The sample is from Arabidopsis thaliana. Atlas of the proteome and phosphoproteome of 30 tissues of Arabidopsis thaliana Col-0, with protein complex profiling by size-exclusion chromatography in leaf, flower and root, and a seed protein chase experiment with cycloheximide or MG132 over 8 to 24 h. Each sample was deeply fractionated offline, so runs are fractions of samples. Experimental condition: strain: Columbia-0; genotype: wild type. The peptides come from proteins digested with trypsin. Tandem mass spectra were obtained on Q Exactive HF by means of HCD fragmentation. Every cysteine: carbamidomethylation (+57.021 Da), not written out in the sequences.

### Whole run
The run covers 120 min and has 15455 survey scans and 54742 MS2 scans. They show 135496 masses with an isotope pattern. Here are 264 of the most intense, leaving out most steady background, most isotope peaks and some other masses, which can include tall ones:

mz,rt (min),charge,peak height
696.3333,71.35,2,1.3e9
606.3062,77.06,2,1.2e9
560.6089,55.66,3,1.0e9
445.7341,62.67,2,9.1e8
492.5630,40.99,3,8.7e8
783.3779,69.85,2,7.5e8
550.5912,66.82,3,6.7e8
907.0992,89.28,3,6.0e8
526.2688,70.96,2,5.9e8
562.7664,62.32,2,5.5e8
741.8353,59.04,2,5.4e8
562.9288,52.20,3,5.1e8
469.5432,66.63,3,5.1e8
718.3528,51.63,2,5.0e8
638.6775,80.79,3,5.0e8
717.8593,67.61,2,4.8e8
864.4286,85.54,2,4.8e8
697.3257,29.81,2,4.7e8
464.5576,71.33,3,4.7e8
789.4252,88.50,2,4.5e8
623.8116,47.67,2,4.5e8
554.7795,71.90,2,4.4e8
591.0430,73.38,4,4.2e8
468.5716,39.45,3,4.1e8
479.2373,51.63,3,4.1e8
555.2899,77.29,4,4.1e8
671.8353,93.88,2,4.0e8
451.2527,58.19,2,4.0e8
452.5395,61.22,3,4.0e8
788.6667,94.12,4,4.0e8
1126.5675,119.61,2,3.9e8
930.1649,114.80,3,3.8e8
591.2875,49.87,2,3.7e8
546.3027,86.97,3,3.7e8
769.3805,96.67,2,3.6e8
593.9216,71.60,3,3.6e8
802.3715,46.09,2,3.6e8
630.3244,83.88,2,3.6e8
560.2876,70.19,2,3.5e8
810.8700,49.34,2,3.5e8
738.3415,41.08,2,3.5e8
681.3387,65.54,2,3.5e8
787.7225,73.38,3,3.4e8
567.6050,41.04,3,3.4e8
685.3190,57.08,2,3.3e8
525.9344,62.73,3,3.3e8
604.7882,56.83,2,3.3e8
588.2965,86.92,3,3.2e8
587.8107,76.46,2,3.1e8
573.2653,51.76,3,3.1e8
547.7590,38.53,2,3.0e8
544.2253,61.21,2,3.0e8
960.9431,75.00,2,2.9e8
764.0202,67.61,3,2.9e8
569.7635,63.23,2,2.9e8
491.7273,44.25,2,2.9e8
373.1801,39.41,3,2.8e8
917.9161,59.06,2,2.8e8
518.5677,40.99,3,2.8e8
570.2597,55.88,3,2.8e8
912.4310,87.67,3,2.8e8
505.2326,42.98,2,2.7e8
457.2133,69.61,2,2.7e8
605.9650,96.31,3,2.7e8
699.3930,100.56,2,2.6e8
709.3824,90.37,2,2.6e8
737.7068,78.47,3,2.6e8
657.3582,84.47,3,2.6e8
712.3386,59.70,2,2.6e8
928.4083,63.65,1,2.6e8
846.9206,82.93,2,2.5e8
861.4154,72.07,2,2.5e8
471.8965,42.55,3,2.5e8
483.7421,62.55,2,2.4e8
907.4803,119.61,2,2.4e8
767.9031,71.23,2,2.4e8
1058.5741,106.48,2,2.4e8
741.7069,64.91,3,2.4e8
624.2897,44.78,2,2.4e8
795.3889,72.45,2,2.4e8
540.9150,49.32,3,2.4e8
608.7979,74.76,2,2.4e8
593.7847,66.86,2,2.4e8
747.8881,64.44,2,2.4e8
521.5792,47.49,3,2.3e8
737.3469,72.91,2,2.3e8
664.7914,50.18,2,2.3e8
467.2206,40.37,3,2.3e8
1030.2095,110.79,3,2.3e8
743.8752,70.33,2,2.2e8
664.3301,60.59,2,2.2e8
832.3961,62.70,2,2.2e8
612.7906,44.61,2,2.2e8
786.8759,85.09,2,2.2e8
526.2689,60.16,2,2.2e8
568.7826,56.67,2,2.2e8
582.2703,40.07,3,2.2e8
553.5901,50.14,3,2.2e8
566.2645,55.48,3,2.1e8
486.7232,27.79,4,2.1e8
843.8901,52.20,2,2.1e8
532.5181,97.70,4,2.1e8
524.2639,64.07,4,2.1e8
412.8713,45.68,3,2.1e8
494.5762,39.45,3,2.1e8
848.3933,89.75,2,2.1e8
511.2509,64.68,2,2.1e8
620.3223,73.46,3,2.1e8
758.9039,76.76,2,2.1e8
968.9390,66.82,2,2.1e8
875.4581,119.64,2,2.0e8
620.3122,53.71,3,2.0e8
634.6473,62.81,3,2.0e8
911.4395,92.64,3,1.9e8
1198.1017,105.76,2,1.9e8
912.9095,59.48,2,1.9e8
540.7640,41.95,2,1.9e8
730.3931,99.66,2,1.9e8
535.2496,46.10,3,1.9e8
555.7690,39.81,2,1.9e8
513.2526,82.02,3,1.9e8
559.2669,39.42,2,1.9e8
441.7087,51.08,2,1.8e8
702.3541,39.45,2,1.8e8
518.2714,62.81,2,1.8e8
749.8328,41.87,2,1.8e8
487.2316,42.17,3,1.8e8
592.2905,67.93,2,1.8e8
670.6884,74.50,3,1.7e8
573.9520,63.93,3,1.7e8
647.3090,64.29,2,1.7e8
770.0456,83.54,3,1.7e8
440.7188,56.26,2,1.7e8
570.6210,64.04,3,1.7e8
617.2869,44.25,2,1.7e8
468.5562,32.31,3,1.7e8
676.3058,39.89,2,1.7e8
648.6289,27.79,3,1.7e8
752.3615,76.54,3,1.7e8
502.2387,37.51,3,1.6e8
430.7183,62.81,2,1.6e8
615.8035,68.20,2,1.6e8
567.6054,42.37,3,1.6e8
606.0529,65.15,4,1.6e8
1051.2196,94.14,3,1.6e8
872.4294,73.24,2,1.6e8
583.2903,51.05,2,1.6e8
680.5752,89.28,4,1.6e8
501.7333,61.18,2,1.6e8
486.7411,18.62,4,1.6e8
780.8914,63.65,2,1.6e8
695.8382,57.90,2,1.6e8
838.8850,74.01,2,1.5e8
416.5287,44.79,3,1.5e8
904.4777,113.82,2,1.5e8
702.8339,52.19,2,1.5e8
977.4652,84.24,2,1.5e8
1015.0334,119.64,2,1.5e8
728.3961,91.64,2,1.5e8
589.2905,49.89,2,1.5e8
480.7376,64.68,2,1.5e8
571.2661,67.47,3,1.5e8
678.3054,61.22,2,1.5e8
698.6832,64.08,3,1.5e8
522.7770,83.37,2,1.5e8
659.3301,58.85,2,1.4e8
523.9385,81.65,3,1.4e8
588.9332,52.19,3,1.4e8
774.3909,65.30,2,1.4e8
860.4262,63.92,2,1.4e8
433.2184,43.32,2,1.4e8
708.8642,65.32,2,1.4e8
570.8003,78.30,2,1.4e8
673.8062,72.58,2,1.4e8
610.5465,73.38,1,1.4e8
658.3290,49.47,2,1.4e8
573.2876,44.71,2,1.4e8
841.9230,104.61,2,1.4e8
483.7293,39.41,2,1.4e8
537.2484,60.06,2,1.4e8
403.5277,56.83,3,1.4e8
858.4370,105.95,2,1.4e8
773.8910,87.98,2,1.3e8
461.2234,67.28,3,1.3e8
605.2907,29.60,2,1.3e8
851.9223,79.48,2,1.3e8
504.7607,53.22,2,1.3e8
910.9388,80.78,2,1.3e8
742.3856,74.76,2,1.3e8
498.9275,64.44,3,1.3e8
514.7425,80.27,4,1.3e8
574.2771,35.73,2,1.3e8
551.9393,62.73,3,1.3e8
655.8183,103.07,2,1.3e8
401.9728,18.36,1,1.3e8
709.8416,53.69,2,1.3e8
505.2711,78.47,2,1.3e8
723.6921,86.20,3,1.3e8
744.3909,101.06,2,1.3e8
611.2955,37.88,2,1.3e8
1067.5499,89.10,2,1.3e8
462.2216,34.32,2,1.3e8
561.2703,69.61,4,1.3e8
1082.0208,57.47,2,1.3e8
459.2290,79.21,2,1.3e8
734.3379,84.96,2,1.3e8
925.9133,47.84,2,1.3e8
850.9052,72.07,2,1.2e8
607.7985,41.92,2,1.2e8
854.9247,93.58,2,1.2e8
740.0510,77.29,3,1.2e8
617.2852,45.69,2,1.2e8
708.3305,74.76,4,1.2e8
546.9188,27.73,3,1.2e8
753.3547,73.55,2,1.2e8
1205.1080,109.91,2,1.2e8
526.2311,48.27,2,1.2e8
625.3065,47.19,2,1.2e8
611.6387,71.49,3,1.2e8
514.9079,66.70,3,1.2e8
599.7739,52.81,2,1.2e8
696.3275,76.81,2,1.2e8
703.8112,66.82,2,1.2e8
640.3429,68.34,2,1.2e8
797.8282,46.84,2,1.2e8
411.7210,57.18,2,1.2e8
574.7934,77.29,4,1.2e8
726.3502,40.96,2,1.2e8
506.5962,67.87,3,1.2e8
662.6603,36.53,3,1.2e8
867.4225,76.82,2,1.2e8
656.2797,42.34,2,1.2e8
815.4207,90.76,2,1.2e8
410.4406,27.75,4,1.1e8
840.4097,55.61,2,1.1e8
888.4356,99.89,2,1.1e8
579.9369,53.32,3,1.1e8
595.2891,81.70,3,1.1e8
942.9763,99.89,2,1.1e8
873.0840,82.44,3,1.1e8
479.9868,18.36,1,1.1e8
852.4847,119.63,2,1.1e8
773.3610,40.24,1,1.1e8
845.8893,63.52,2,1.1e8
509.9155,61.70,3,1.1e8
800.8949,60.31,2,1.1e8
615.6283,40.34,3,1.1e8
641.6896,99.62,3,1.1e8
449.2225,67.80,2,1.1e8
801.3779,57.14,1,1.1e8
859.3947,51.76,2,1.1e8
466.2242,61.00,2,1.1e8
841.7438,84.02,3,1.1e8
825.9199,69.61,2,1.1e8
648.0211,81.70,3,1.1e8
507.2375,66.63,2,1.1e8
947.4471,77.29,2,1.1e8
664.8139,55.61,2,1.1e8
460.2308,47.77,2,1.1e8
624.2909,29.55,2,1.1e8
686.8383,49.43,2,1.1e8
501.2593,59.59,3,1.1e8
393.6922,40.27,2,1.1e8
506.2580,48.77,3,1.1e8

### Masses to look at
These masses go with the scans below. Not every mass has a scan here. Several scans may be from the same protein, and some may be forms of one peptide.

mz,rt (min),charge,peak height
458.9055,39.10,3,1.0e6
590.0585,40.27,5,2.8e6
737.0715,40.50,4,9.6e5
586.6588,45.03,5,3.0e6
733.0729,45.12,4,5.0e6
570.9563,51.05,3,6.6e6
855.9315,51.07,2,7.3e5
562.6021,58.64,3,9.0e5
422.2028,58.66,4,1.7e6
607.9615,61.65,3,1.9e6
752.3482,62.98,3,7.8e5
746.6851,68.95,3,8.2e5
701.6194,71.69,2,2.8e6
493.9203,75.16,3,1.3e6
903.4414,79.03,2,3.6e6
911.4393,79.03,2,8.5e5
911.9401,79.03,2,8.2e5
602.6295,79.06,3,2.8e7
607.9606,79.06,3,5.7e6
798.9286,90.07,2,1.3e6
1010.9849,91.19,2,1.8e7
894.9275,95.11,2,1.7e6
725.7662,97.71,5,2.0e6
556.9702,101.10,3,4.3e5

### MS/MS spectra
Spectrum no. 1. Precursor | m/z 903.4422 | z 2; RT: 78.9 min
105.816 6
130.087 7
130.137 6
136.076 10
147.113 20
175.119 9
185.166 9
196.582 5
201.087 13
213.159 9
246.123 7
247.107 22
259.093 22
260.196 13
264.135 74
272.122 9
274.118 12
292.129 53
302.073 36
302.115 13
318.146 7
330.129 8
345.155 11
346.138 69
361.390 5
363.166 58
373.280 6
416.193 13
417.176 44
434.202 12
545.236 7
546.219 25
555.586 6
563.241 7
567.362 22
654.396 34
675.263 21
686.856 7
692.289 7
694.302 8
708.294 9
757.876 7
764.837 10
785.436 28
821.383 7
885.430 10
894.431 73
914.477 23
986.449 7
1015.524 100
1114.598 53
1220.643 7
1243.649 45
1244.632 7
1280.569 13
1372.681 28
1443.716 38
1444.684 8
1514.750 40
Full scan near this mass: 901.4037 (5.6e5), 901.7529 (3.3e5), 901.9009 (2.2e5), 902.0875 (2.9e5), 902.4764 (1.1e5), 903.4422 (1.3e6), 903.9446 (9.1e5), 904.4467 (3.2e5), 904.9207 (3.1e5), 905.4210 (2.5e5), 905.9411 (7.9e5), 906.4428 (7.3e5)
Top candidate: QYAAEEVTEMSGHLLK
Assignment confidence: 99%
Ion assignments: 147.11 [y1], 260.20 [y2], 373.28 [y3], 567.36 [y5], 654.40 [y6], 785.44 [y7], 914.48 [y8], 1015.52 [y9], 1114.60 [y10], 1243.65 [y11], 1372.68 [y12], 1443.72 [y13], 1514.75 [y14], 757.88 [y14++], 292.13 [b2], 363.17 [b3], 434.20 [b4], 563.24 [b5], 692.29 [b6], 130.09 [y1-NH3], 274.12 [b2-H2O], 345.16 [b3-H2O], 346.14 [b3-NH3], 416.19 [b4-H2O], 417.18 [b4-NH3], 545.24 [b5-H2O], 546.22 [b5-NH3], 675.26 [b6-NH3], 708.29 [b13-H2O++], 764.84 [b14-H2O++], 821.38 [b15-H2O++], 264.14 [a2], 894.43 [parent-H2O++], 201.09 [int. AE], 259.09 [int. EE], 272.12 [int. AAE], 330.13 [int. AEE], 136.08 [imm(Y)]

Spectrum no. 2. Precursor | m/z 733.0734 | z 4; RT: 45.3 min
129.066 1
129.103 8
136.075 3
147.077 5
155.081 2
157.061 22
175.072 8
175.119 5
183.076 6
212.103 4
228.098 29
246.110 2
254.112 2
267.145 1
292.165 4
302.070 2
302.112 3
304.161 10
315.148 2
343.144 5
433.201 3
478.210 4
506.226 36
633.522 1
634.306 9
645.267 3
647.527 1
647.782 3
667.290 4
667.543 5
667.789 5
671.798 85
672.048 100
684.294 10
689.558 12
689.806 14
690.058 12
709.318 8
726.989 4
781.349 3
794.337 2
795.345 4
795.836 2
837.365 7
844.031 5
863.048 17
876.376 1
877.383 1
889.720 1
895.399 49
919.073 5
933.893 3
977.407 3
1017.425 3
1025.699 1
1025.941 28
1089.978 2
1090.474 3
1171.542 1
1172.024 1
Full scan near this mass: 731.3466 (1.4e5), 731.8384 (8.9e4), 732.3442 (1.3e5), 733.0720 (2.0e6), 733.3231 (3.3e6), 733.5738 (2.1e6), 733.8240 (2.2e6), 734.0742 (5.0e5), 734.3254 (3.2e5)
Top candidate: SSAPGGMYKPSGGYGDKYDYGSRDEER
Assignment confidence: 99%
Ion assignments: 175.12 [y1], 304.16 [y2], 433.20 [y3], 506.23 [y8++], 645.27 [y10++], 709.32 [y11++], 795.35 [y13++], 933.89 [y16++], 977.41 [y17++], 1025.94 [y18++], 684.29 [y18+++], 1089.98 [y19++], 726.99 [y19+++], 1171.54 [y20++], 781.35 [y20+++], 844.03 [y22+++], 863.05 [y23+++], 895.40 [y24+++], 671.80 [y24++++], 689.56 [y25++++], 175.07 [b2], 246.11 [b3], 919.07 [b26+++], 1017.43 [y18-NH3++], 157.06 [b2-H2O], 228.10 [b3-H2O], 147.08 [a2], 155.08 [int. PG], 212.10 [int. PGG], 292.17 [int. YK], 343.14 [int. PGGM], 136.08 [imm(Y)], 672.05 [y24++++ iso1], 689.81 [y25++++ iso1], 690.06 [y25++++ iso2], 1090.47 [y19++ iso1]

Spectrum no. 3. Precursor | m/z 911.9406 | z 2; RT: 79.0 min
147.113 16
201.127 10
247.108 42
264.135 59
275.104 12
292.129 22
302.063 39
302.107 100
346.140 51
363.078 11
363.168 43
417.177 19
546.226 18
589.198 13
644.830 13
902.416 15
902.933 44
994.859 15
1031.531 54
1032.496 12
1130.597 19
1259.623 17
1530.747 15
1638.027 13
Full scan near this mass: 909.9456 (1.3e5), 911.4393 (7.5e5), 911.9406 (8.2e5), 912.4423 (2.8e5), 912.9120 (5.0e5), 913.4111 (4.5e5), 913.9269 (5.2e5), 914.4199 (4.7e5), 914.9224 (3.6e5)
Top candidate: QYAAEEVTEM(+15.99)SGHLLK selected as M+1
Assignment confidence: 90%
Ion assignments: 147.11 [y1], 1031.53 [y9], 1130.60 [y10], 1259.62 [y11], 1530.75 [y14], 292.13 [b2], 363.17 [b3], 275.10 [b2-NH3], 346.14 [b3-NH3], 417.18 [b4-NH3], 546.23 [b5-NH3], 264.14 [a2], 902.42 [parent-H2O++], 902.93 [parent-NH3++]

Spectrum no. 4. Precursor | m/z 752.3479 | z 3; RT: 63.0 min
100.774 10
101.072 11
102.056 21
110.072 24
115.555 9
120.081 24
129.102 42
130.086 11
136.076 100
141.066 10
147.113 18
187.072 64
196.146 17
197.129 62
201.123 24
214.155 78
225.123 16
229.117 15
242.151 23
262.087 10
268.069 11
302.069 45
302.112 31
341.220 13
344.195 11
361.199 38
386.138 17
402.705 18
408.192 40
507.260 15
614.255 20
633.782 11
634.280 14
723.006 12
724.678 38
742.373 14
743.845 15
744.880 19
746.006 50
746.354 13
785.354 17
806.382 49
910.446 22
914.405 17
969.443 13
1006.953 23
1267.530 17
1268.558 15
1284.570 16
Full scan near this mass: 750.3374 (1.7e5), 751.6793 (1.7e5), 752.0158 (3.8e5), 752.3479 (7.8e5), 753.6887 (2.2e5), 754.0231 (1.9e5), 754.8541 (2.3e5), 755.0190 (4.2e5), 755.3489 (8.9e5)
Top candidate: QLGEGSIHFGEEYGNQVNM(+15.99)K selected as M+2
Assignment confidence: 90%
Ion assignments: 147.11 [y1], 408.19 [y3], 507.26 [y4], 806.38 [y7], 969.44 [y8], 242.15 [b2], 129.10 [y1-H2O], 130.09 [y1-NH3], 344.20 [y3-CH4SO], 1267.53 [y11-NH3], 225.12 [b2-NH3], 402.71 [b8-H2O++], 634.28 [b12-NH3++], 101.07 [a1], 214.16 [a2], 746.01 [parent-NH3+++], 187.07 [int. GE], 201.12 [int. SI], 262.09 [int. NM(+15.99)], 102.06 [imm(E)], 110.07 [imm(H)], 120.08 [imm(F)], 136.08 [imm(Y)]

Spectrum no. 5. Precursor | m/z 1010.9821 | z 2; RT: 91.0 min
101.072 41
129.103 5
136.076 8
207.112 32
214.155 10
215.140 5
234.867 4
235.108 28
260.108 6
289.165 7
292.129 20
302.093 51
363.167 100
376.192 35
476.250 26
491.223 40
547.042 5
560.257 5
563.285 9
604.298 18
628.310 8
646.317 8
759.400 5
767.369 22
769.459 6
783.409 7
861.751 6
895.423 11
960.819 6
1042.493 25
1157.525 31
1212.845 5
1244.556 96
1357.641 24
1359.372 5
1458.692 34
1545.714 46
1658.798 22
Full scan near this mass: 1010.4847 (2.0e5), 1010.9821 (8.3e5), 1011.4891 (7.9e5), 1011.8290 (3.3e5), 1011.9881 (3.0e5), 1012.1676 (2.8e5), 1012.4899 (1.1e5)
Top candidate: AYQISTLSDFQYIDSGGR
Assignment confidence: 99%
Ion assignments: 289.17 [y3], 376.19 [y4], 491.22 [y5], 604.30 [y6], 767.37 [y7], 895.42 [y8], 1042.49 [y9], 1157.53 [y10], 1244.56 [y11], 1357.64 [y12], 1458.69 [y13], 1545.71 [y14], 1658.80 [y15], 235.11 [b2], 363.17 [b3], 476.25 [b4], 563.29 [b5], 646.32 [b6-H2O], 759.40 [b7-H2O], 207.11 [a2], 215.14 [int. TL], 292.13 [int. YQ], 101.07 [imm(Q)], 136.08 [imm(Y)]

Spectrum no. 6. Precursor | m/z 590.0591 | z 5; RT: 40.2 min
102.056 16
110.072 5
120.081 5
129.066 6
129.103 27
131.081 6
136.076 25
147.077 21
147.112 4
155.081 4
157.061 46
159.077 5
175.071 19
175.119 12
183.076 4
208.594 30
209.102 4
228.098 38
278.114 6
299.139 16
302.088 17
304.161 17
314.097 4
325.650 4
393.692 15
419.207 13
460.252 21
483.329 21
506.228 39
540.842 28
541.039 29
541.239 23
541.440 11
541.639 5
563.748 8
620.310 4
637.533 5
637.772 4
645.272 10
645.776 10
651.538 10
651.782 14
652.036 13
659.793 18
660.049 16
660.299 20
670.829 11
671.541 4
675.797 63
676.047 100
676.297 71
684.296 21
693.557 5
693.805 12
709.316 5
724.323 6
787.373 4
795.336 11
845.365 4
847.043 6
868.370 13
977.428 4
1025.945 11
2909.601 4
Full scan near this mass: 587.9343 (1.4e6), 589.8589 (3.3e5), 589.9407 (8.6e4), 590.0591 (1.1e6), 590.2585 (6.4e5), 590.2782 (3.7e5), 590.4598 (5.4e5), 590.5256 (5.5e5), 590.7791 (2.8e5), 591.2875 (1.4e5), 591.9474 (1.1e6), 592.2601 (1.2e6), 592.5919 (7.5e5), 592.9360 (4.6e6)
Top candidate: SSAPGGM(+15.99)YKPSGGYGDKYDYGSRDEER selected as M+1
Assignment confidence: 85%
Alternative assignments: SSAP(+15.99)GGMYKPSGGYGDKYDYGSRDEER selected as M+1, 5%
Too few site-determining ions to place the modification firmly.
Ion assignments under the best match: 175.12 [y1], 304.16 [y2], 506.23 [y8++], 563.75 [y9++], 645.27 [y10++], 709.32 [y11++], 795.34 [y13++], 977.43 [y17++], 1025.95 [y18++], 684.30 [y18+++], 868.37 [y23+++], 540.84 [y24^5], 175.07 [b2], 208.59 [y3-NH3++], 157.06 [b2-H2O], 228.10 [b3-H2O], 147.08 [a2], 278.11 [int. GGY], 102.06 [imm(E)], 136.08 [imm(Y)], 541.04 [y24^5 iso1], 541.24 [y24^5 iso2], 541.44 [y24^5 iso3], 645.78 [y10++ iso1]

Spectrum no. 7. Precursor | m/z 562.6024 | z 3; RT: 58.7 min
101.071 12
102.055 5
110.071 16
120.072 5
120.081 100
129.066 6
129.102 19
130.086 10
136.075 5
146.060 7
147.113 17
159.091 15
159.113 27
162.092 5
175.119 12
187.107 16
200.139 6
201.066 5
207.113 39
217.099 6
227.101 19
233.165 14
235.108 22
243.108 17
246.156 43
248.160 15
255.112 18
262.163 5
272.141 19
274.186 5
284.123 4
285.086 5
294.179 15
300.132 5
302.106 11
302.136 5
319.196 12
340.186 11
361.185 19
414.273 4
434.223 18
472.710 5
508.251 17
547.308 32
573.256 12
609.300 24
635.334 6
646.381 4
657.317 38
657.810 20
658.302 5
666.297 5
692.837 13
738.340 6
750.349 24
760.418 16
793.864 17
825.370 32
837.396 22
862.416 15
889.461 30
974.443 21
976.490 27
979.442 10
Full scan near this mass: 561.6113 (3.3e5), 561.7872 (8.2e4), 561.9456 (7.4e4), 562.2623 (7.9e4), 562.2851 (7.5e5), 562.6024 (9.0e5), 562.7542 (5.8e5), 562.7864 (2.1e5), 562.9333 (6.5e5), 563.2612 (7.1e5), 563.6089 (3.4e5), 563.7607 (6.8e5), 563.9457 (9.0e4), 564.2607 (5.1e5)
Top candidate: VSDAPEIHSN(+0.98)GFHFK
Assignment confidence: 95%
Ion assignments: 147.11 [y1], 294.18 [y2], 635.33 [y5], 750.35 [y6], 837.40 [y7], 974.44 [y8], 657.32 [y11++], 692.84 [y12++], 793.86 [y14++], 187.11 [b2], 302.14 [b3], 129.10 [y1-H2O], 130.09 [y1-NH3], 284.12 [b3-H2O], 159.11 [a2], 340.19 [int. PEI], 102.06 [imm(E)], 110.07 [imm(H)], 120.08 [imm(F)]

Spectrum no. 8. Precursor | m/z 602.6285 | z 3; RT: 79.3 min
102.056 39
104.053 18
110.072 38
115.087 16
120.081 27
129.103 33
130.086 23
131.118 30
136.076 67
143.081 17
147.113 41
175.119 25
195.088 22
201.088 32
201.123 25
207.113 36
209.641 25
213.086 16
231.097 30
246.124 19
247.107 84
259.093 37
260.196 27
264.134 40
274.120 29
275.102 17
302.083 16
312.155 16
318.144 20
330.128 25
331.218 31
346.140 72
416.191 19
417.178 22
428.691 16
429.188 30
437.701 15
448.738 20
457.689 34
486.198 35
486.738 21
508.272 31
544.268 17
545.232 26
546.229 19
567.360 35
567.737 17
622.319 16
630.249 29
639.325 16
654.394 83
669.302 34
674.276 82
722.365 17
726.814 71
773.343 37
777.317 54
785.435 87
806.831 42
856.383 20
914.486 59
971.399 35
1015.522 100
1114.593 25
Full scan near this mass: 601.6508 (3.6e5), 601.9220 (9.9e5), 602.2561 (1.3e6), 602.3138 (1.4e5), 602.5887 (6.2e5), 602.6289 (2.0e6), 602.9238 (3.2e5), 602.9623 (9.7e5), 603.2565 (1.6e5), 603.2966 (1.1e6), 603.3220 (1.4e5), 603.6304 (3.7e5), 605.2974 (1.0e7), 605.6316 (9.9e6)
The same neutral mass as scan 1, at another charge and at about the same time. Recurring here: scan 1's y1, y2, y5, y6, y7, y8, y9 and y10.
Top candidate: QYAAEEVTEMSGHLLK
Assignment confidence: 99%
Ion assignments: 147.11 [y1], 260.20 [y2], 567.36 [y5], 654.39 [y6], 785.44 [y7], 914.49 [y8], 1015.52 [y9], 508.27 [y9++], 1114.59 [y10], 622.32 [y11++], 722.37 [y13++], 129.10 [y1-H2O], 130.09 [y1-NH3], 448.74 [y8-H2O++], 274.12 [b2-H2O], 275.10 [b2-NH3], 346.14 [b3-NH3], 416.19 [b4-H2O], 417.18 [b4-NH3], 545.23 [b5-H2O], 546.23 [b5-NH3], 674.28 [b6-H2O], 773.34 [b7-H2O], 264.13 [a2], 115.09 [int. AA-CO], 143.08 [int. AA], 195.09 [int. GH], 201.09 [int. AE], 201.12 [int. VT], 213.09 [int. TE-H2O], 231.10 [int. TE], 259.09 [int. EE], 330.13 [int. AEE], 102.06 [imm(E)], 104.05 [imm(M)], 110.07 [imm(H)], 136.08 [imm(Y)]

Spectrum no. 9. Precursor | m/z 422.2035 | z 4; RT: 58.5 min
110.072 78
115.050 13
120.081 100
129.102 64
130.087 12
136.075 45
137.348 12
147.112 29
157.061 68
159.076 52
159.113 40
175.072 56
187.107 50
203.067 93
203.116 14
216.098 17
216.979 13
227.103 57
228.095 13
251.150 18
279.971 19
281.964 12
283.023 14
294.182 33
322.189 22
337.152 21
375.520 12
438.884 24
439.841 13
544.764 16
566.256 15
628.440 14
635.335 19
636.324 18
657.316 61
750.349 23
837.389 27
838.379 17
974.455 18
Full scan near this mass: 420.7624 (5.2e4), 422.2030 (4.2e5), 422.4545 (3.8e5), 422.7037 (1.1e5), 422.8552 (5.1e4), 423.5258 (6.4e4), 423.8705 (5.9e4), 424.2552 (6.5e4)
The same neutral mass as scan 7, at another charge and at about the same time. Recurring here: that scan's b2, y1, y2, y5, y6, y7, y8 and y11++.
Top candidate: VSDAPEIHSN(+0.98)GFHFK
Assignment confidence: 90%
Ion assignments: 147.11 [y1], 294.18 [y2], 635.34 [y5], 750.35 [y6], 837.39 [y7], 974.46 [y8], 657.32 [y11++], 187.11 [b2], 129.10 [y1-H2O], 130.09 [y1-NH3], 159.11 [a2], 110.07 [imm(H)], 120.08 [imm(F)]

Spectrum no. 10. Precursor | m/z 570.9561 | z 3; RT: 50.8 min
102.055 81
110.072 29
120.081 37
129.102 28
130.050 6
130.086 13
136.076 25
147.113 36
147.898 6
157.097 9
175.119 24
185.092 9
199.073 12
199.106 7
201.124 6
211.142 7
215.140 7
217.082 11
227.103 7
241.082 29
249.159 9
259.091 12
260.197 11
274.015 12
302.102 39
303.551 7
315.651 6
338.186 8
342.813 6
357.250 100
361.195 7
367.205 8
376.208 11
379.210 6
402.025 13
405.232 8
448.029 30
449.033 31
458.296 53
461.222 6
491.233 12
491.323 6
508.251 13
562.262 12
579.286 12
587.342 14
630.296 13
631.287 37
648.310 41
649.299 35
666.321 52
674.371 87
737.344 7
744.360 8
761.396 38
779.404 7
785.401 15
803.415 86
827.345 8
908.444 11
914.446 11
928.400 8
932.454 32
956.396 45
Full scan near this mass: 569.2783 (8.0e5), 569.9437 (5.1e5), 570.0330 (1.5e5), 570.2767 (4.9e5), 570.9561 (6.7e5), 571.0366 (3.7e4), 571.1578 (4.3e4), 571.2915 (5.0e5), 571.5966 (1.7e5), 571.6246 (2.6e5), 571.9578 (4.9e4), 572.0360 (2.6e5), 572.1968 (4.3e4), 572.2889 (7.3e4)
Top candidate: QIHEASLEESETPLK
Assignment confidence: 99%
Ion assignments: 147.11 [y1], 260.20 [y2], 357.25 [y3], 458.30 [y4], 587.34 [y5], 674.37 [y6], 803.42 [y7], 932.45 [y8], 379.21 [b3], 508.25 [b4], 579.29 [b5], 666.32 [b6], 779.40 [b7], 908.44 [b8], 129.10 [y1-H2O], 130.09 [y1-NH3], 785.40 [y7-H2O], 914.45 [y8-H2O], 361.20 [b3-H2O], 562.26 [b5-NH3], 648.31 [b6-H2O], 649.30 [b6-NH3], 761.40 [b7-H2O], 199.07 [int. ES-H2O], 199.11 [int. TP], 201.12 [int. SL], 211.14 [int. PL], 217.08 [int. ES], 241.08 [int. EE-H2O], 259.09 [int. EE], 102.06 [imm(E)], 110.07 [imm(H)]

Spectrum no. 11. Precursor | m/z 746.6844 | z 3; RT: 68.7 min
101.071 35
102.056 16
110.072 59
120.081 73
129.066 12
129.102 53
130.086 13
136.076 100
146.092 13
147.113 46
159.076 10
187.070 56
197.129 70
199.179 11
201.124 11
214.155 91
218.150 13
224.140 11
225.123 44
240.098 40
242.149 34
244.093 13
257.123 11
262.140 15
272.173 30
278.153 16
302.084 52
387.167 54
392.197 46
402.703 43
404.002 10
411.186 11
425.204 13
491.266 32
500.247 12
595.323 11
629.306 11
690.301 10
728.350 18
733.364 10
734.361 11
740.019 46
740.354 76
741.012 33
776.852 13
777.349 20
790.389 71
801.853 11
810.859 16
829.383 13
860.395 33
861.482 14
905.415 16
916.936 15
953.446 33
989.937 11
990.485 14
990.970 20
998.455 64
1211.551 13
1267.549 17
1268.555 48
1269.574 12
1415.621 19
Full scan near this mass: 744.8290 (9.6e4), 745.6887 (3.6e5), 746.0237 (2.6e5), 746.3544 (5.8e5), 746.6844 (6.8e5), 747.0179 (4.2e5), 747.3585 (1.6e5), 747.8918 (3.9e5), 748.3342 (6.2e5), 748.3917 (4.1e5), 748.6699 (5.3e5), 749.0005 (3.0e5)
Top candidate: QLGEGSIHFGEEYGNQVNMK selected as M+1
Assignment confidence: 99%
Ion assignments: 147.11 [y1], 278.15 [y2], 392.20 [y3], 491.27 [y4], 733.36 [y6], 790.39 [y7], 953.45 [y8], 1211.55 [y10], 1268.56 [y11], 1415.62 [y12], 776.85 [y13++], 905.42 [y16++], 998.46 [y18++], 242.15 [b2], 129.10 [y1-H2O], 130.09 [y1-NH3], 989.94 [y18-NH3++], 224.14 [b2-H2O], 225.12 [b2-NH3], 411.19 [b4-NH3], 402.70 [b8-H2O++], 1267.55 [b12-NH3], 101.07 [a1], 214.16 [a2], 740.35 [parent-H2O+++], 159.08 [int. GE-CO], 187.07 [int. GE], 201.12 [int. SI], 244.09 [int. GEG], 102.06 [imm(E)], 110.07 [imm(H)], 120.08 [imm(F)], 136.08 [imm(Y)], 734.36 [y6 iso1], 777.35 [y13++ iso1]

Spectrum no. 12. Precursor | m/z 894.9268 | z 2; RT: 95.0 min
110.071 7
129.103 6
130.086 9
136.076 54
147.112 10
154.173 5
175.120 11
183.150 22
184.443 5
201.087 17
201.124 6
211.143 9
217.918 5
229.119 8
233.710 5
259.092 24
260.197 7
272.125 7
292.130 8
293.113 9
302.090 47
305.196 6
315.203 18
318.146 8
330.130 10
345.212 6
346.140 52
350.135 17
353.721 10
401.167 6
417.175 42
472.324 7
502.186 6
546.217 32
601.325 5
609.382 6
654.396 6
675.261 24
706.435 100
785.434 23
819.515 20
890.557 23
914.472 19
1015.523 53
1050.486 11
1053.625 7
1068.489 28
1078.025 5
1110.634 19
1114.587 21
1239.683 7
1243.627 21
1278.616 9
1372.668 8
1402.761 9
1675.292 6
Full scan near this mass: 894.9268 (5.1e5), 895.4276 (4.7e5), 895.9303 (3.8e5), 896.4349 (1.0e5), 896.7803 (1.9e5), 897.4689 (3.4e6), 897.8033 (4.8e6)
Relative to scan 8, this peptide measures about 17.02 Da lighter. Recurring here: scan 8's y1, y2, y6, y7, y8, y9 and y10.
Top candidate: (-17.03)-QYAAEEVTEMSGHLLK
Assignment confidence: 99%
Ion assignments: 147.11 [y1], 260.20 [y2], 654.40 [y6], 785.43 [y7], 914.47 [y8], 1015.52 [y9], 1114.59 [y10], 1243.63 [y11], 1372.67 [y12], 346.14 [b3], 417.18 [b4], 546.22 [b5], 675.26 [b6], 129.10 [y1-H2O], 130.09 [y1-NH3], 318.15 [a3], 201.09 [int. AE], 201.12 [int. VT], 229.12 [int. EV], 259.09 [int. EE], 272.13 [int. AAE], 330.13 [int. AEE], 401.17 [int. AAEE], 110.07 [imm(H)], 136.08 [imm(Y)]

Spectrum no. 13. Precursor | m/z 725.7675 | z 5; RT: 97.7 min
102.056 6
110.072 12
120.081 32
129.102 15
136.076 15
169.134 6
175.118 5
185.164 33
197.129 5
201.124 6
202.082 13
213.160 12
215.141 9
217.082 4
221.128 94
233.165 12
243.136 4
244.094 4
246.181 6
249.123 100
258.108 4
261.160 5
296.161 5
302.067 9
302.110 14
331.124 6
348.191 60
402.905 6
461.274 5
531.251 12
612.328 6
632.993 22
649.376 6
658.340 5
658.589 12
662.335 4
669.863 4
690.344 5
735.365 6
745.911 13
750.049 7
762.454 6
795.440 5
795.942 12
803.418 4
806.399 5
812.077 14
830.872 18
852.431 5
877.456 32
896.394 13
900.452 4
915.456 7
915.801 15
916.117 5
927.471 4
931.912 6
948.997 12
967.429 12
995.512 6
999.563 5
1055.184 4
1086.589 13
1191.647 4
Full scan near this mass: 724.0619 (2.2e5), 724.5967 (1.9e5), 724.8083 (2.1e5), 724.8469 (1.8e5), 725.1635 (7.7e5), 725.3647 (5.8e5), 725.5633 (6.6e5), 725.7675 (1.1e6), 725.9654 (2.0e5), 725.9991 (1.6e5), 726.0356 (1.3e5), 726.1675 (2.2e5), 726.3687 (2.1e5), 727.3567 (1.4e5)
Top candidate: TFVISNSENPVWMQHFDVPVAHSAAEVHFVVK selected as M+3
Assignment confidence: 85%
Ion assignments: 246.18 [y2], 999.56 [y9], 1086.59 [y10], 612.33 [y11++], 745.91 [y14++], 795.44 [y15++], 750.05 [y20+++], 812.08 [y21+++], 877.46 [y23+++], 915.46 [y24+++], 249.12 [b2], 348.19 [b3], 461.27 [b4], 129.10 [y1-H2O], 221.13 [a2], 169.13 [int. PV-CO], 185.16 [int. VI-CO], 197.13 [int. PV], 201.12 [int. IS], 202.08 [int. SN], 213.16 [int. VI], 217.08 [int. SE], 244.09 [int. EN], 331.12 [int. NSE], 102.06 [imm(E)], 110.07 [imm(H)], 120.08 [imm(F)], 795.94 [y15++ iso1]

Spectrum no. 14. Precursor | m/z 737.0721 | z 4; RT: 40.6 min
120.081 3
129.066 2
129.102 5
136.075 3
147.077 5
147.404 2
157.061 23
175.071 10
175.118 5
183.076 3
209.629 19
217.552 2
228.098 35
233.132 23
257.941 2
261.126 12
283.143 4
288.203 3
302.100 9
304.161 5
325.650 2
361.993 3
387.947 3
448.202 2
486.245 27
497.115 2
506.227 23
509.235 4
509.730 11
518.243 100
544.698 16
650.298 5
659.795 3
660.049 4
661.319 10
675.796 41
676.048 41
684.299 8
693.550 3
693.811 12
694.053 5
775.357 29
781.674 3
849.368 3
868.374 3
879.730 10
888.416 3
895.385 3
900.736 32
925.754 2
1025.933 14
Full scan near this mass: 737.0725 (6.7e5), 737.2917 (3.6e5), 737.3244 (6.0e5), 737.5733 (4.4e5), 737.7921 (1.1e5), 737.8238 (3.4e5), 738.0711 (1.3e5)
Against scan 2, the neutral mass is about 15.99 Da heavier. Recurring here: scan 2's b2, y1, y2, y8++, y18++ and y18+++. Shifted by that mass, divided by the ion's charge: that scan's y22+++ to 849.37, y23+++ to 868.37, y24+++ to 900.74, y24++++ to 675.80, y25++++ to 693.55.
Top candidate: SSAPGGM(+15.99)YKPSGGYGDKYDYGSRDEER
Assignment confidence: 90%
Ion assignments: 175.12 [y1], 304.16 [y2], 506.23 [y8++], 1025.93 [y18++], 684.30 [y18+++], 849.37 [y22+++], 868.37 [y23+++], 900.74 [y24+++], 675.80 [y24++++], 693.55 [y25++++], 175.07 [b2], 895.39 [b9], 448.20 [b9++], 157.06 [b2-H2O], 228.10 [b3-H2O], 147.08 [a2], 650.30 [int. PGGM(+15.99)YK], 136.08 [imm(Y)], 676.05 [y24++++ iso1]

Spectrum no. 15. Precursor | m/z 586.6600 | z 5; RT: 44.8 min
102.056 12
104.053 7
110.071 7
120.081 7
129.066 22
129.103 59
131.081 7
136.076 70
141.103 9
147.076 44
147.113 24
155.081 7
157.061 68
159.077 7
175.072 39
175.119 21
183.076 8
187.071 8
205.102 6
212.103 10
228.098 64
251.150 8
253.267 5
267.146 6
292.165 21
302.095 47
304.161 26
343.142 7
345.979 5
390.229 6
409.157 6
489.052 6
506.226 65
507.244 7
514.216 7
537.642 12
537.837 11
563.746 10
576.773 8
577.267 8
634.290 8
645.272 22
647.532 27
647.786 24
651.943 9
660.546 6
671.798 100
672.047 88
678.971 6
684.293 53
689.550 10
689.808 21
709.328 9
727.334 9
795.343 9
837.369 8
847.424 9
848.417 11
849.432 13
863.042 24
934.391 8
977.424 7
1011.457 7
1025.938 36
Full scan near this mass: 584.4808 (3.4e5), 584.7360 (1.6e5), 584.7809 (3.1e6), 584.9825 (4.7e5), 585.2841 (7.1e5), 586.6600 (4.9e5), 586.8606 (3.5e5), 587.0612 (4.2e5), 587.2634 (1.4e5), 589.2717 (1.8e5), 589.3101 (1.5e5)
Same neutral mass as scan 2, in a different charge state. The peaks in common include that scan's y8++, y10++, y11++, y13++, y17++, y18++, y18+++ and y23+++.
Top candidate: SSAPGGMYKPSGGYGDKYDYGSRDEER
Assignment confidence: 90%
Ion assignments: 175.12 [y1], 304.16 [y2], 1011.46 [y8], 506.23 [y8++], 563.75 [y9++], 645.27 [y10++], 709.33 [y11++], 795.34 [y13++], 977.42 [y17++], 651.94 [y17+++], 1025.94 [y18++], 684.29 [y18+++], 863.04 [y23+++], 537.64 [y24^5], 175.07 [b2], 157.06 [b2-H2O], 228.10 [b3-H2O], 147.08 [a2], 131.08 [int. SA-CO], 155.08 [int. PG], 159.08 [int. SA], 212.10 [int. PGG], 292.17 [int. YK], 343.14 [int. PGGM], 102.06 [imm(E)], 104.05 [imm(M)], 136.08 [imm(Y)], 537.84 [y24^5 iso1]

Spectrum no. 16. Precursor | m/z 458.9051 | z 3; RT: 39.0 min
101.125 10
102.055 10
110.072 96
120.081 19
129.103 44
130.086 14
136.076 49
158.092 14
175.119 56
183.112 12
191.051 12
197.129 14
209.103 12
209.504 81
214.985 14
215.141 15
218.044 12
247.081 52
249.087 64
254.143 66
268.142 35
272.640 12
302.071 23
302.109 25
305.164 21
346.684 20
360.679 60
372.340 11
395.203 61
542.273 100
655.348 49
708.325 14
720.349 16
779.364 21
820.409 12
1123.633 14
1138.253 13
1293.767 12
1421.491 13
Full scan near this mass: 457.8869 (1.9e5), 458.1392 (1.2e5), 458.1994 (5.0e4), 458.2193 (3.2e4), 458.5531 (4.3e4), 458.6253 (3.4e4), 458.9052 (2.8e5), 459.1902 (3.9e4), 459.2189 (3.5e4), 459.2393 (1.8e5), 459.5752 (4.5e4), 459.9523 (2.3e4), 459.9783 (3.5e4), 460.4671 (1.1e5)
Top candidate: GSRPHGQIFGYR
Assignment confidence: 90%
Ion assignments: 175.12 [y1], 395.20 [y3], 542.27 [y4], 655.35 [y5], 268.14 [b5++], 720.35 [b7], 360.68 [b7++], 158.09 [y1-NH3], 110.07 [imm(H)], 120.08 [imm(F)], 136.08 [imm(Y)]

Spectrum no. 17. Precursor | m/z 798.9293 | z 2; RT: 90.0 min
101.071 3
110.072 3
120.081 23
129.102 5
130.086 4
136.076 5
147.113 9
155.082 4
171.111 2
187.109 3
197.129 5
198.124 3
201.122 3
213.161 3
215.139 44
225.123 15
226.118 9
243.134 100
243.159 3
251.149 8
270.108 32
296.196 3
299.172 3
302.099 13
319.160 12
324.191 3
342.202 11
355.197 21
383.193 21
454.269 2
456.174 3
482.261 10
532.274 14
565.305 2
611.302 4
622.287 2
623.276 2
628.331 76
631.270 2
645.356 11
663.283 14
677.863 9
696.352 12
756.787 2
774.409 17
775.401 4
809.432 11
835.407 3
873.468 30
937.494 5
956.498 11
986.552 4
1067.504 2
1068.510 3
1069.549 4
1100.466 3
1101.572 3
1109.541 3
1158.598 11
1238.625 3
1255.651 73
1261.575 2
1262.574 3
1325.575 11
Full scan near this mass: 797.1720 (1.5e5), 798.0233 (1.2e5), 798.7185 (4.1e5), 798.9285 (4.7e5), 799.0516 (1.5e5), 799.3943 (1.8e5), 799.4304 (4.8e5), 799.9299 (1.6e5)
Top candidate: ELVPGDIVELNVGDK
Assignment confidence: 99%
Ion assignments: 147.11 [y1], 319.16 [y3], 532.27 [y5], 645.36 [y6], 873.47 [y8], 986.55 [y9], 1101.57 [y10], 1158.60 [y11], 1255.65 [y12], 628.33 [y12++], 677.86 [y13++], 243.13 [b2], 342.20 [b3], 611.30 [b6], 129.10 [y1-H2O], 130.09 [y1-NH3], 1238.63 [y12-NH3], 225.12 [b2-H2O], 324.19 [b3-H2O], 215.14 [a2], 155.08 [int. PG], 197.13 [int. VP], 213.16 [int. LV], 270.11 [int. PGD], 383.19 [int. PGDI], 482.26 [int. PGDIV]

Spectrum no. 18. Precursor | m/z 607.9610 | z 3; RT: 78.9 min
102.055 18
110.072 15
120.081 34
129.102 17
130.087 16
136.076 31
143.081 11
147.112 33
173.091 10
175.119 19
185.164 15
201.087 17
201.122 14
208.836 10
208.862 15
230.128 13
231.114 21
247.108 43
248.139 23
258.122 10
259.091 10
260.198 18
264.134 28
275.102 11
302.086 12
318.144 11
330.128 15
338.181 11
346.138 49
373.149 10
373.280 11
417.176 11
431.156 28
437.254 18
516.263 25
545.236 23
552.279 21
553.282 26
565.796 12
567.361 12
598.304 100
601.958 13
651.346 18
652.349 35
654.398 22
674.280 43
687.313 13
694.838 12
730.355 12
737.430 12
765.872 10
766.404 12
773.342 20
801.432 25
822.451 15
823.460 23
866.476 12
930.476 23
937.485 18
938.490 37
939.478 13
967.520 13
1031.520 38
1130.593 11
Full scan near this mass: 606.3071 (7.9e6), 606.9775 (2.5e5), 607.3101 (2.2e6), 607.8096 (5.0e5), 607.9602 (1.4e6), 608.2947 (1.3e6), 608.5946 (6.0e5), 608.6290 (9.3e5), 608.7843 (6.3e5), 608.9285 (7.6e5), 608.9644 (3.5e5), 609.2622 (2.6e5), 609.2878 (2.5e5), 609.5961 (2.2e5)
Relative to scan 1, this peptide measures about 15.99 Da heavier. The peaks in common include that scan's y1, y2, y3, y5 and y6. Moved by the same mass, divided by the ion's charge: scan 1's y7 to 801.43, y8 to 930.48, y9 to 1031.52, y10 to 1130.59, y14++ to 765.87.
Top candidate: QYAAEEVTEM(+15.99)SGHLLK
Assignment confidence: 99%
Ion assignments: 147.11 [y1], 260.20 [y2], 373.28 [y3], 567.36 [y5], 654.40 [y6], 801.43 [y7], 930.48 [y8], 1031.52 [y9], 516.26 [y9++], 1130.59 [y10], 565.80 [y10++], 694.84 [y12++], 730.36 [y13++], 765.87 [y14++], 129.10 [y1-H2O], 130.09 [y1-NH3], 737.43 [y7-CH4SO], 866.48 [y8-CH4SO], 967.52 [y9-CH4SO], 275.10 [b2-NH3], 346.14 [b3-NH3], 417.18 [b4-NH3], 545.24 [b5-H2O], 674.28 [b6-H2O], 773.34 [b7-H2O], 264.13 [a2], 601.96 [parent-H2O+++], 143.08 [int. AA], 173.09 [int. AE-CO], 201.09 [int. AE], 201.12 [int. VT], 259.09 [int. EE], 330.13 [int. AEE], 102.06 [imm(E)], 110.07 [imm(H)], 136.08 [imm(Y)]

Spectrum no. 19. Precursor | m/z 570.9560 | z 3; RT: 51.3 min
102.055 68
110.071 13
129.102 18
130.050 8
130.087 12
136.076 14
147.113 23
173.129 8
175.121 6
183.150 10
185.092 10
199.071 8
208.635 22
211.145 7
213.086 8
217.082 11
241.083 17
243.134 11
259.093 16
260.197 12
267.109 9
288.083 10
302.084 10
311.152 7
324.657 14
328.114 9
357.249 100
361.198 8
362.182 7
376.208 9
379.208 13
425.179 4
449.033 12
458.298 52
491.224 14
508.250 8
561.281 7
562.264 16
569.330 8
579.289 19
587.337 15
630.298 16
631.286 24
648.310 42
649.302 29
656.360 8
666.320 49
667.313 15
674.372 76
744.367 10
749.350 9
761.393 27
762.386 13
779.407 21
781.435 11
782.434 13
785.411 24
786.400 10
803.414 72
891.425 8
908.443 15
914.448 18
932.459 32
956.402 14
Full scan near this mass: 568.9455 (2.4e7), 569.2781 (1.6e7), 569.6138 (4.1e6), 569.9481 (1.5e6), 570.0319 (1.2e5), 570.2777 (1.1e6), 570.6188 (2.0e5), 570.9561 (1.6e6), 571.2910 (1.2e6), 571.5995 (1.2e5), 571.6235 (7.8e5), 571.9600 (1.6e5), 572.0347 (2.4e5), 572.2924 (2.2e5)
Same precursor as scan 10. The peaks in common include scan 10's y1, y2, y3, y4, y5, y6, y7 and y8.
Top candidate: QIHEASLEESETPLK
Assignment confidence: 99%
Ion assignments: 147.11 [y1], 260.20 [y2], 357.25 [y3], 458.30 [y4], 587.34 [y5], 674.37 [y6], 803.41 [y7], 932.46 [y8], 379.21 [b3], 508.25 [b4], 579.29 [b5], 666.32 [b6], 779.41 [b7], 908.44 [b8], 129.10 [y1-H2O], 130.09 [y1-NH3], 569.33 [y5-H2O], 656.36 [y6-H2O], 785.41 [y7-H2O], 914.45 [y8-H2O], 361.20 [b3-H2O], 362.18 [b3-NH3], 491.22 [b4-NH3], 561.28 [b5-H2O], 562.26 [b5-NH3], 648.31 [b6-H2O], 324.66 [b6-H2O++], 761.39 [b7-H2O], 891.43 [b8-NH3], 183.15 [int. PL-CO], 199.07 [int. ES-H2O], 211.15 [int. PL], 217.08 [int. ES], 241.08 [int. EE-H2O], 243.13 [int. LE], 259.09 [int. EE], 267.11 [int. HE], 425.18 [int. HEAS], 102.06 [imm(E)], 110.07 [imm(H)]

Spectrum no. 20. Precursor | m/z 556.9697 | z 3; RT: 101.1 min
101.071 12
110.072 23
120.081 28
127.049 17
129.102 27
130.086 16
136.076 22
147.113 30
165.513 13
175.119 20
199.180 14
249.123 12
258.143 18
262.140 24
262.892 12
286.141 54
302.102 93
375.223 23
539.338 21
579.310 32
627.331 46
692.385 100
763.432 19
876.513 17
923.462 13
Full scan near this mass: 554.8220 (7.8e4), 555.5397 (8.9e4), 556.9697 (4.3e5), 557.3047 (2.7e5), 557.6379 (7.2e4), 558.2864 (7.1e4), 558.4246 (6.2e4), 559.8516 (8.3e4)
Top candidate: DGLLQEHLALGFLDK
Assignment confidence: 99%
Ion assignments: 147.11 [y1], 262.14 [y2], 375.22 [y3], 579.31 [y5], 692.39 [y6], 763.43 [y7], 876.51 [y8], 286.14 [b3], 129.10 [y1-H2O], 130.09 [y1-NH3], 627.33 [y11-NH3++], 258.14 [a3], 101.07 [imm(Q)], 110.07 [imm(H)], 120.08 [imm(F)]

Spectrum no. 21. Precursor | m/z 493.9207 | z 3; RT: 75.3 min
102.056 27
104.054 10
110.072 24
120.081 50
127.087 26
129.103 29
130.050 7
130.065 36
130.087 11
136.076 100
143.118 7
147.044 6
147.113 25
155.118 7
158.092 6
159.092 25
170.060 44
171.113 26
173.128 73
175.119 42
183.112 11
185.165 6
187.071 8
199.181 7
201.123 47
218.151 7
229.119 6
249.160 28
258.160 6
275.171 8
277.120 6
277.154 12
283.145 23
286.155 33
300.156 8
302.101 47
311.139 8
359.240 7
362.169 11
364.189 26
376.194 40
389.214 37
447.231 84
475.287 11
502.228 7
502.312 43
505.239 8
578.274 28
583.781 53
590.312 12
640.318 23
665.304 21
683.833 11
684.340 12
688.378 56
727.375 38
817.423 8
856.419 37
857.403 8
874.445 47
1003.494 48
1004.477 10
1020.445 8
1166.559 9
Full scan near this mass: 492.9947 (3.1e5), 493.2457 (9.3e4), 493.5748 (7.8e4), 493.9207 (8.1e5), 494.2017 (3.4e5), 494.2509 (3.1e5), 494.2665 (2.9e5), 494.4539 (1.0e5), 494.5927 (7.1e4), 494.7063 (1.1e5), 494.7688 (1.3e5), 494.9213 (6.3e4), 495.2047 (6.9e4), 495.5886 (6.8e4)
Top candidate: LSLYFEHDLSGAK
Assignment confidence: 99%
Ion assignments: 147.11 [y1], 218.15 [y2], 275.17 [y3], 475.29 [y5], 590.31 [y6], 727.38 [y7], 364.19 [y7++], 856.42 [y8], 1003.49 [y9], 1166.56 [y10], 583.78 [y10++], 640.32 [y11++], 683.83 [y12++], 201.12 [b2], 129.10 [y1-H2O], 130.09 [y1-NH3], 183.11 [b2-H2O], 173.13 [a2], 229.12 [int. DL], 249.16 [int. LY-CO], 277.12 [int. FE], 277.15 [int. LY], 283.15 [int. YF-CO], 311.14 [int. YF], 102.06 [imm(E)], 110.07 [imm(H)], 120.08 [imm(F)], 136.08 [imm(Y)], 684.34 [y12++ iso1]

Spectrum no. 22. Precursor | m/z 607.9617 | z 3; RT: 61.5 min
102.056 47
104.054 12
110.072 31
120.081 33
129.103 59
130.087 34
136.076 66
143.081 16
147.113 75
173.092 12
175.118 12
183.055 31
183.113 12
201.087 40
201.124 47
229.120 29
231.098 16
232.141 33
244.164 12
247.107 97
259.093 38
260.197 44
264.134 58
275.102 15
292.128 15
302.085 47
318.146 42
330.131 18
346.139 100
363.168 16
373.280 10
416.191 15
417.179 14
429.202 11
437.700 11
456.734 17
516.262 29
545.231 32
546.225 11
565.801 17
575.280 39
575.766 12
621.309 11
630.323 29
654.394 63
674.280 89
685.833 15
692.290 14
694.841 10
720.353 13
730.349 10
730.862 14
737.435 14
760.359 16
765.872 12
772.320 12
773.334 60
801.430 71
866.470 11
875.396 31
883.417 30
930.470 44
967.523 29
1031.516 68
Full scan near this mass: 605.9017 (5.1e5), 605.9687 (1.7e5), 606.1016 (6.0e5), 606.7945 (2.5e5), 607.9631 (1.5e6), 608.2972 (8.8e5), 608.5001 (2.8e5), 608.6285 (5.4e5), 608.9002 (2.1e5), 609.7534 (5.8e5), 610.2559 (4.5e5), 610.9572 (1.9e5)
The same precursor as scan 18, but 17 min earlier. Recurring here: scan 18's y7, y8, y9, y9++, y10++, y12++, y13++ and y14++.
Top candidate: QYAAEEVTEM(+15.99)SGHLLK
Assignment confidence: 99%
Ion assignments: 147.11 [y1], 260.20 [y2], 373.28 [y3], 654.39 [y6], 801.43 [y7], 930.47 [y8], 1031.52 [y9], 516.26 [y9++], 565.80 [y10++], 630.32 [y11++], 694.84 [y12++], 730.35 [y13++], 765.87 [y14++], 292.13 [b2], 363.17 [b3], 692.29 [b6], 129.10 [y1-H2O], 130.09 [y1-NH3], 737.44 [y7-CH4SO], 866.47 [y8-CH4SO], 456.73 [y8-H2O++], 967.52 [y9-CH4SO], 621.31 [y11-H2O++], 685.83 [y12-H2O++], 275.10 [b2-NH3], 346.14 [b3-NH3], 416.19 [b4-H2O], 417.18 [b4-NH3], 545.23 [b5-H2O], 546.23 [b5-NH3], 674.28 [b6-H2O], 773.33 [b7-H2O], 264.13 [a2], 143.08 [int. AA], 173.09 [int. AE-CO], 183.11 [int. VT-H2O], 201.09 [int. AE], 201.12 [int. VT], 229.12 [int. EV], 231.10 [int. TE], 259.09 [int. EE], 330.13 [int. AEE], 102.06 [imm(E)], 104.05 [imm(M)], 110.07 [imm(H)], 136.08 [imm(Y)]

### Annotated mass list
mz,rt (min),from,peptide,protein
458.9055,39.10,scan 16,GSRPHGQIFGYR,PLDGAMMA1
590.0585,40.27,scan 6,SSAPGGM(+15.99)YKPSGGYGDKYDYGSRDEER selected as M+1 (site uncertain),EPSIN2
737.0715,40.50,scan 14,SSAPGGM(+15.99)YKPSGGYGDKYDYGSRDEER,EPSIN2
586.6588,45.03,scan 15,SSAPGGMYKPSGGYGDKYDYGSRDEER,EPSIN2
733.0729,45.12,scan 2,SSAPGGMYKPSGGYGDKYDYGSRDEER,EPSIN2
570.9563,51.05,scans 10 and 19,QIHEASLEESETPLK,ECA2
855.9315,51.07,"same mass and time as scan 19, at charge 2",QIHEASLEESETPLK,ECA2
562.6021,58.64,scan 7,VSDAPEIHSN(+0.98)GFHFK,NOV
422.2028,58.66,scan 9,VSDAPEIHSN(+0.98)GFHFK,NOV
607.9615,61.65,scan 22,QYAAEEVTEM(+15.99)SGHLLK,PLDGAMMA1 (or a close relative)
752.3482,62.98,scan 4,QLGEGSIHFGEEYGNQVNM(+15.99)K selected as M+2,NOV
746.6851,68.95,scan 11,QLGEGSIHFGEEYGNQVNMK selected as M+1,NOV
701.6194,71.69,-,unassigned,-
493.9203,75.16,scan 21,LSLYFEHDLSGAK,NOV
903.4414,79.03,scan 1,QYAAEEVTEMSGHLLK,PLDGAMMA1 (or a close relative)
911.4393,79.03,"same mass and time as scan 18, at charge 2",QYAAEEVTEM(+15.99)SGHLLK,PLDGAMMA1 (or a close relative)
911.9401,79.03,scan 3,QYAAEEVTEM(+15.99)SGHLLK selected as M+1,PLDGAMMA1 (or a close relative)
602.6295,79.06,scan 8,QYAAEEVTEMSGHLLK,PLDGAMMA1 (or a close relative)
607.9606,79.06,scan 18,QYAAEEVTEM(+15.99)SGHLLK,PLDGAMMA1 (or a close relative)
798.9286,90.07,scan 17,ELVPGDIVELNVGDK,ECA2
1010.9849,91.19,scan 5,AYQISTLSDFQYIDSGGR,EPSIN2
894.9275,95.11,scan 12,(-17.03)-QYAAEEVTEMSGHLLK,PLDGAMMA1 (or a close relative)
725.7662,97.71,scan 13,TFVISNSENPVWMQHFDVPVAHSAAEVHFVVK selected as M+3,PLDGAMMA1 (or a close relative)
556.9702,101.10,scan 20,DGLLQEHLALGFLDK,NOV

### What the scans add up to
- Scans 1, 3, 8, 12, 13, 16, 18 and 22: 3 peptides of Phospholipase D gamma 1 (PLDGAMMA1, Q9T053). These scans cover residues 102-133, 755-766 and 803-818 of its 858 residues. 2 of the peptides could also come from a close relative.
- Scans 2, 5, 6, 14 and 15: 2 peptides of Clathrin interactor EPSIN 2 (EPSIN2, Q67YI9). These scans cover residues 106-123 and 162-188 of its 895 residues.
- Scans 4, 7, 9, 11, 20 and 21: 4 peptides of Protein NO VEIN (NOV, F4JTS8). These scans cover residues 663-675, 1284-1298, 1588-1602 and 1826-1845 of its 2729 residues.
- Scans 10, 17 and 19: 2 peptides of Calcium-transporting ATPase 2, endoplasmic reticulum-type (ECA2, O23087). These scans cover residues 151-165 and 245-259 of its 1054 residues.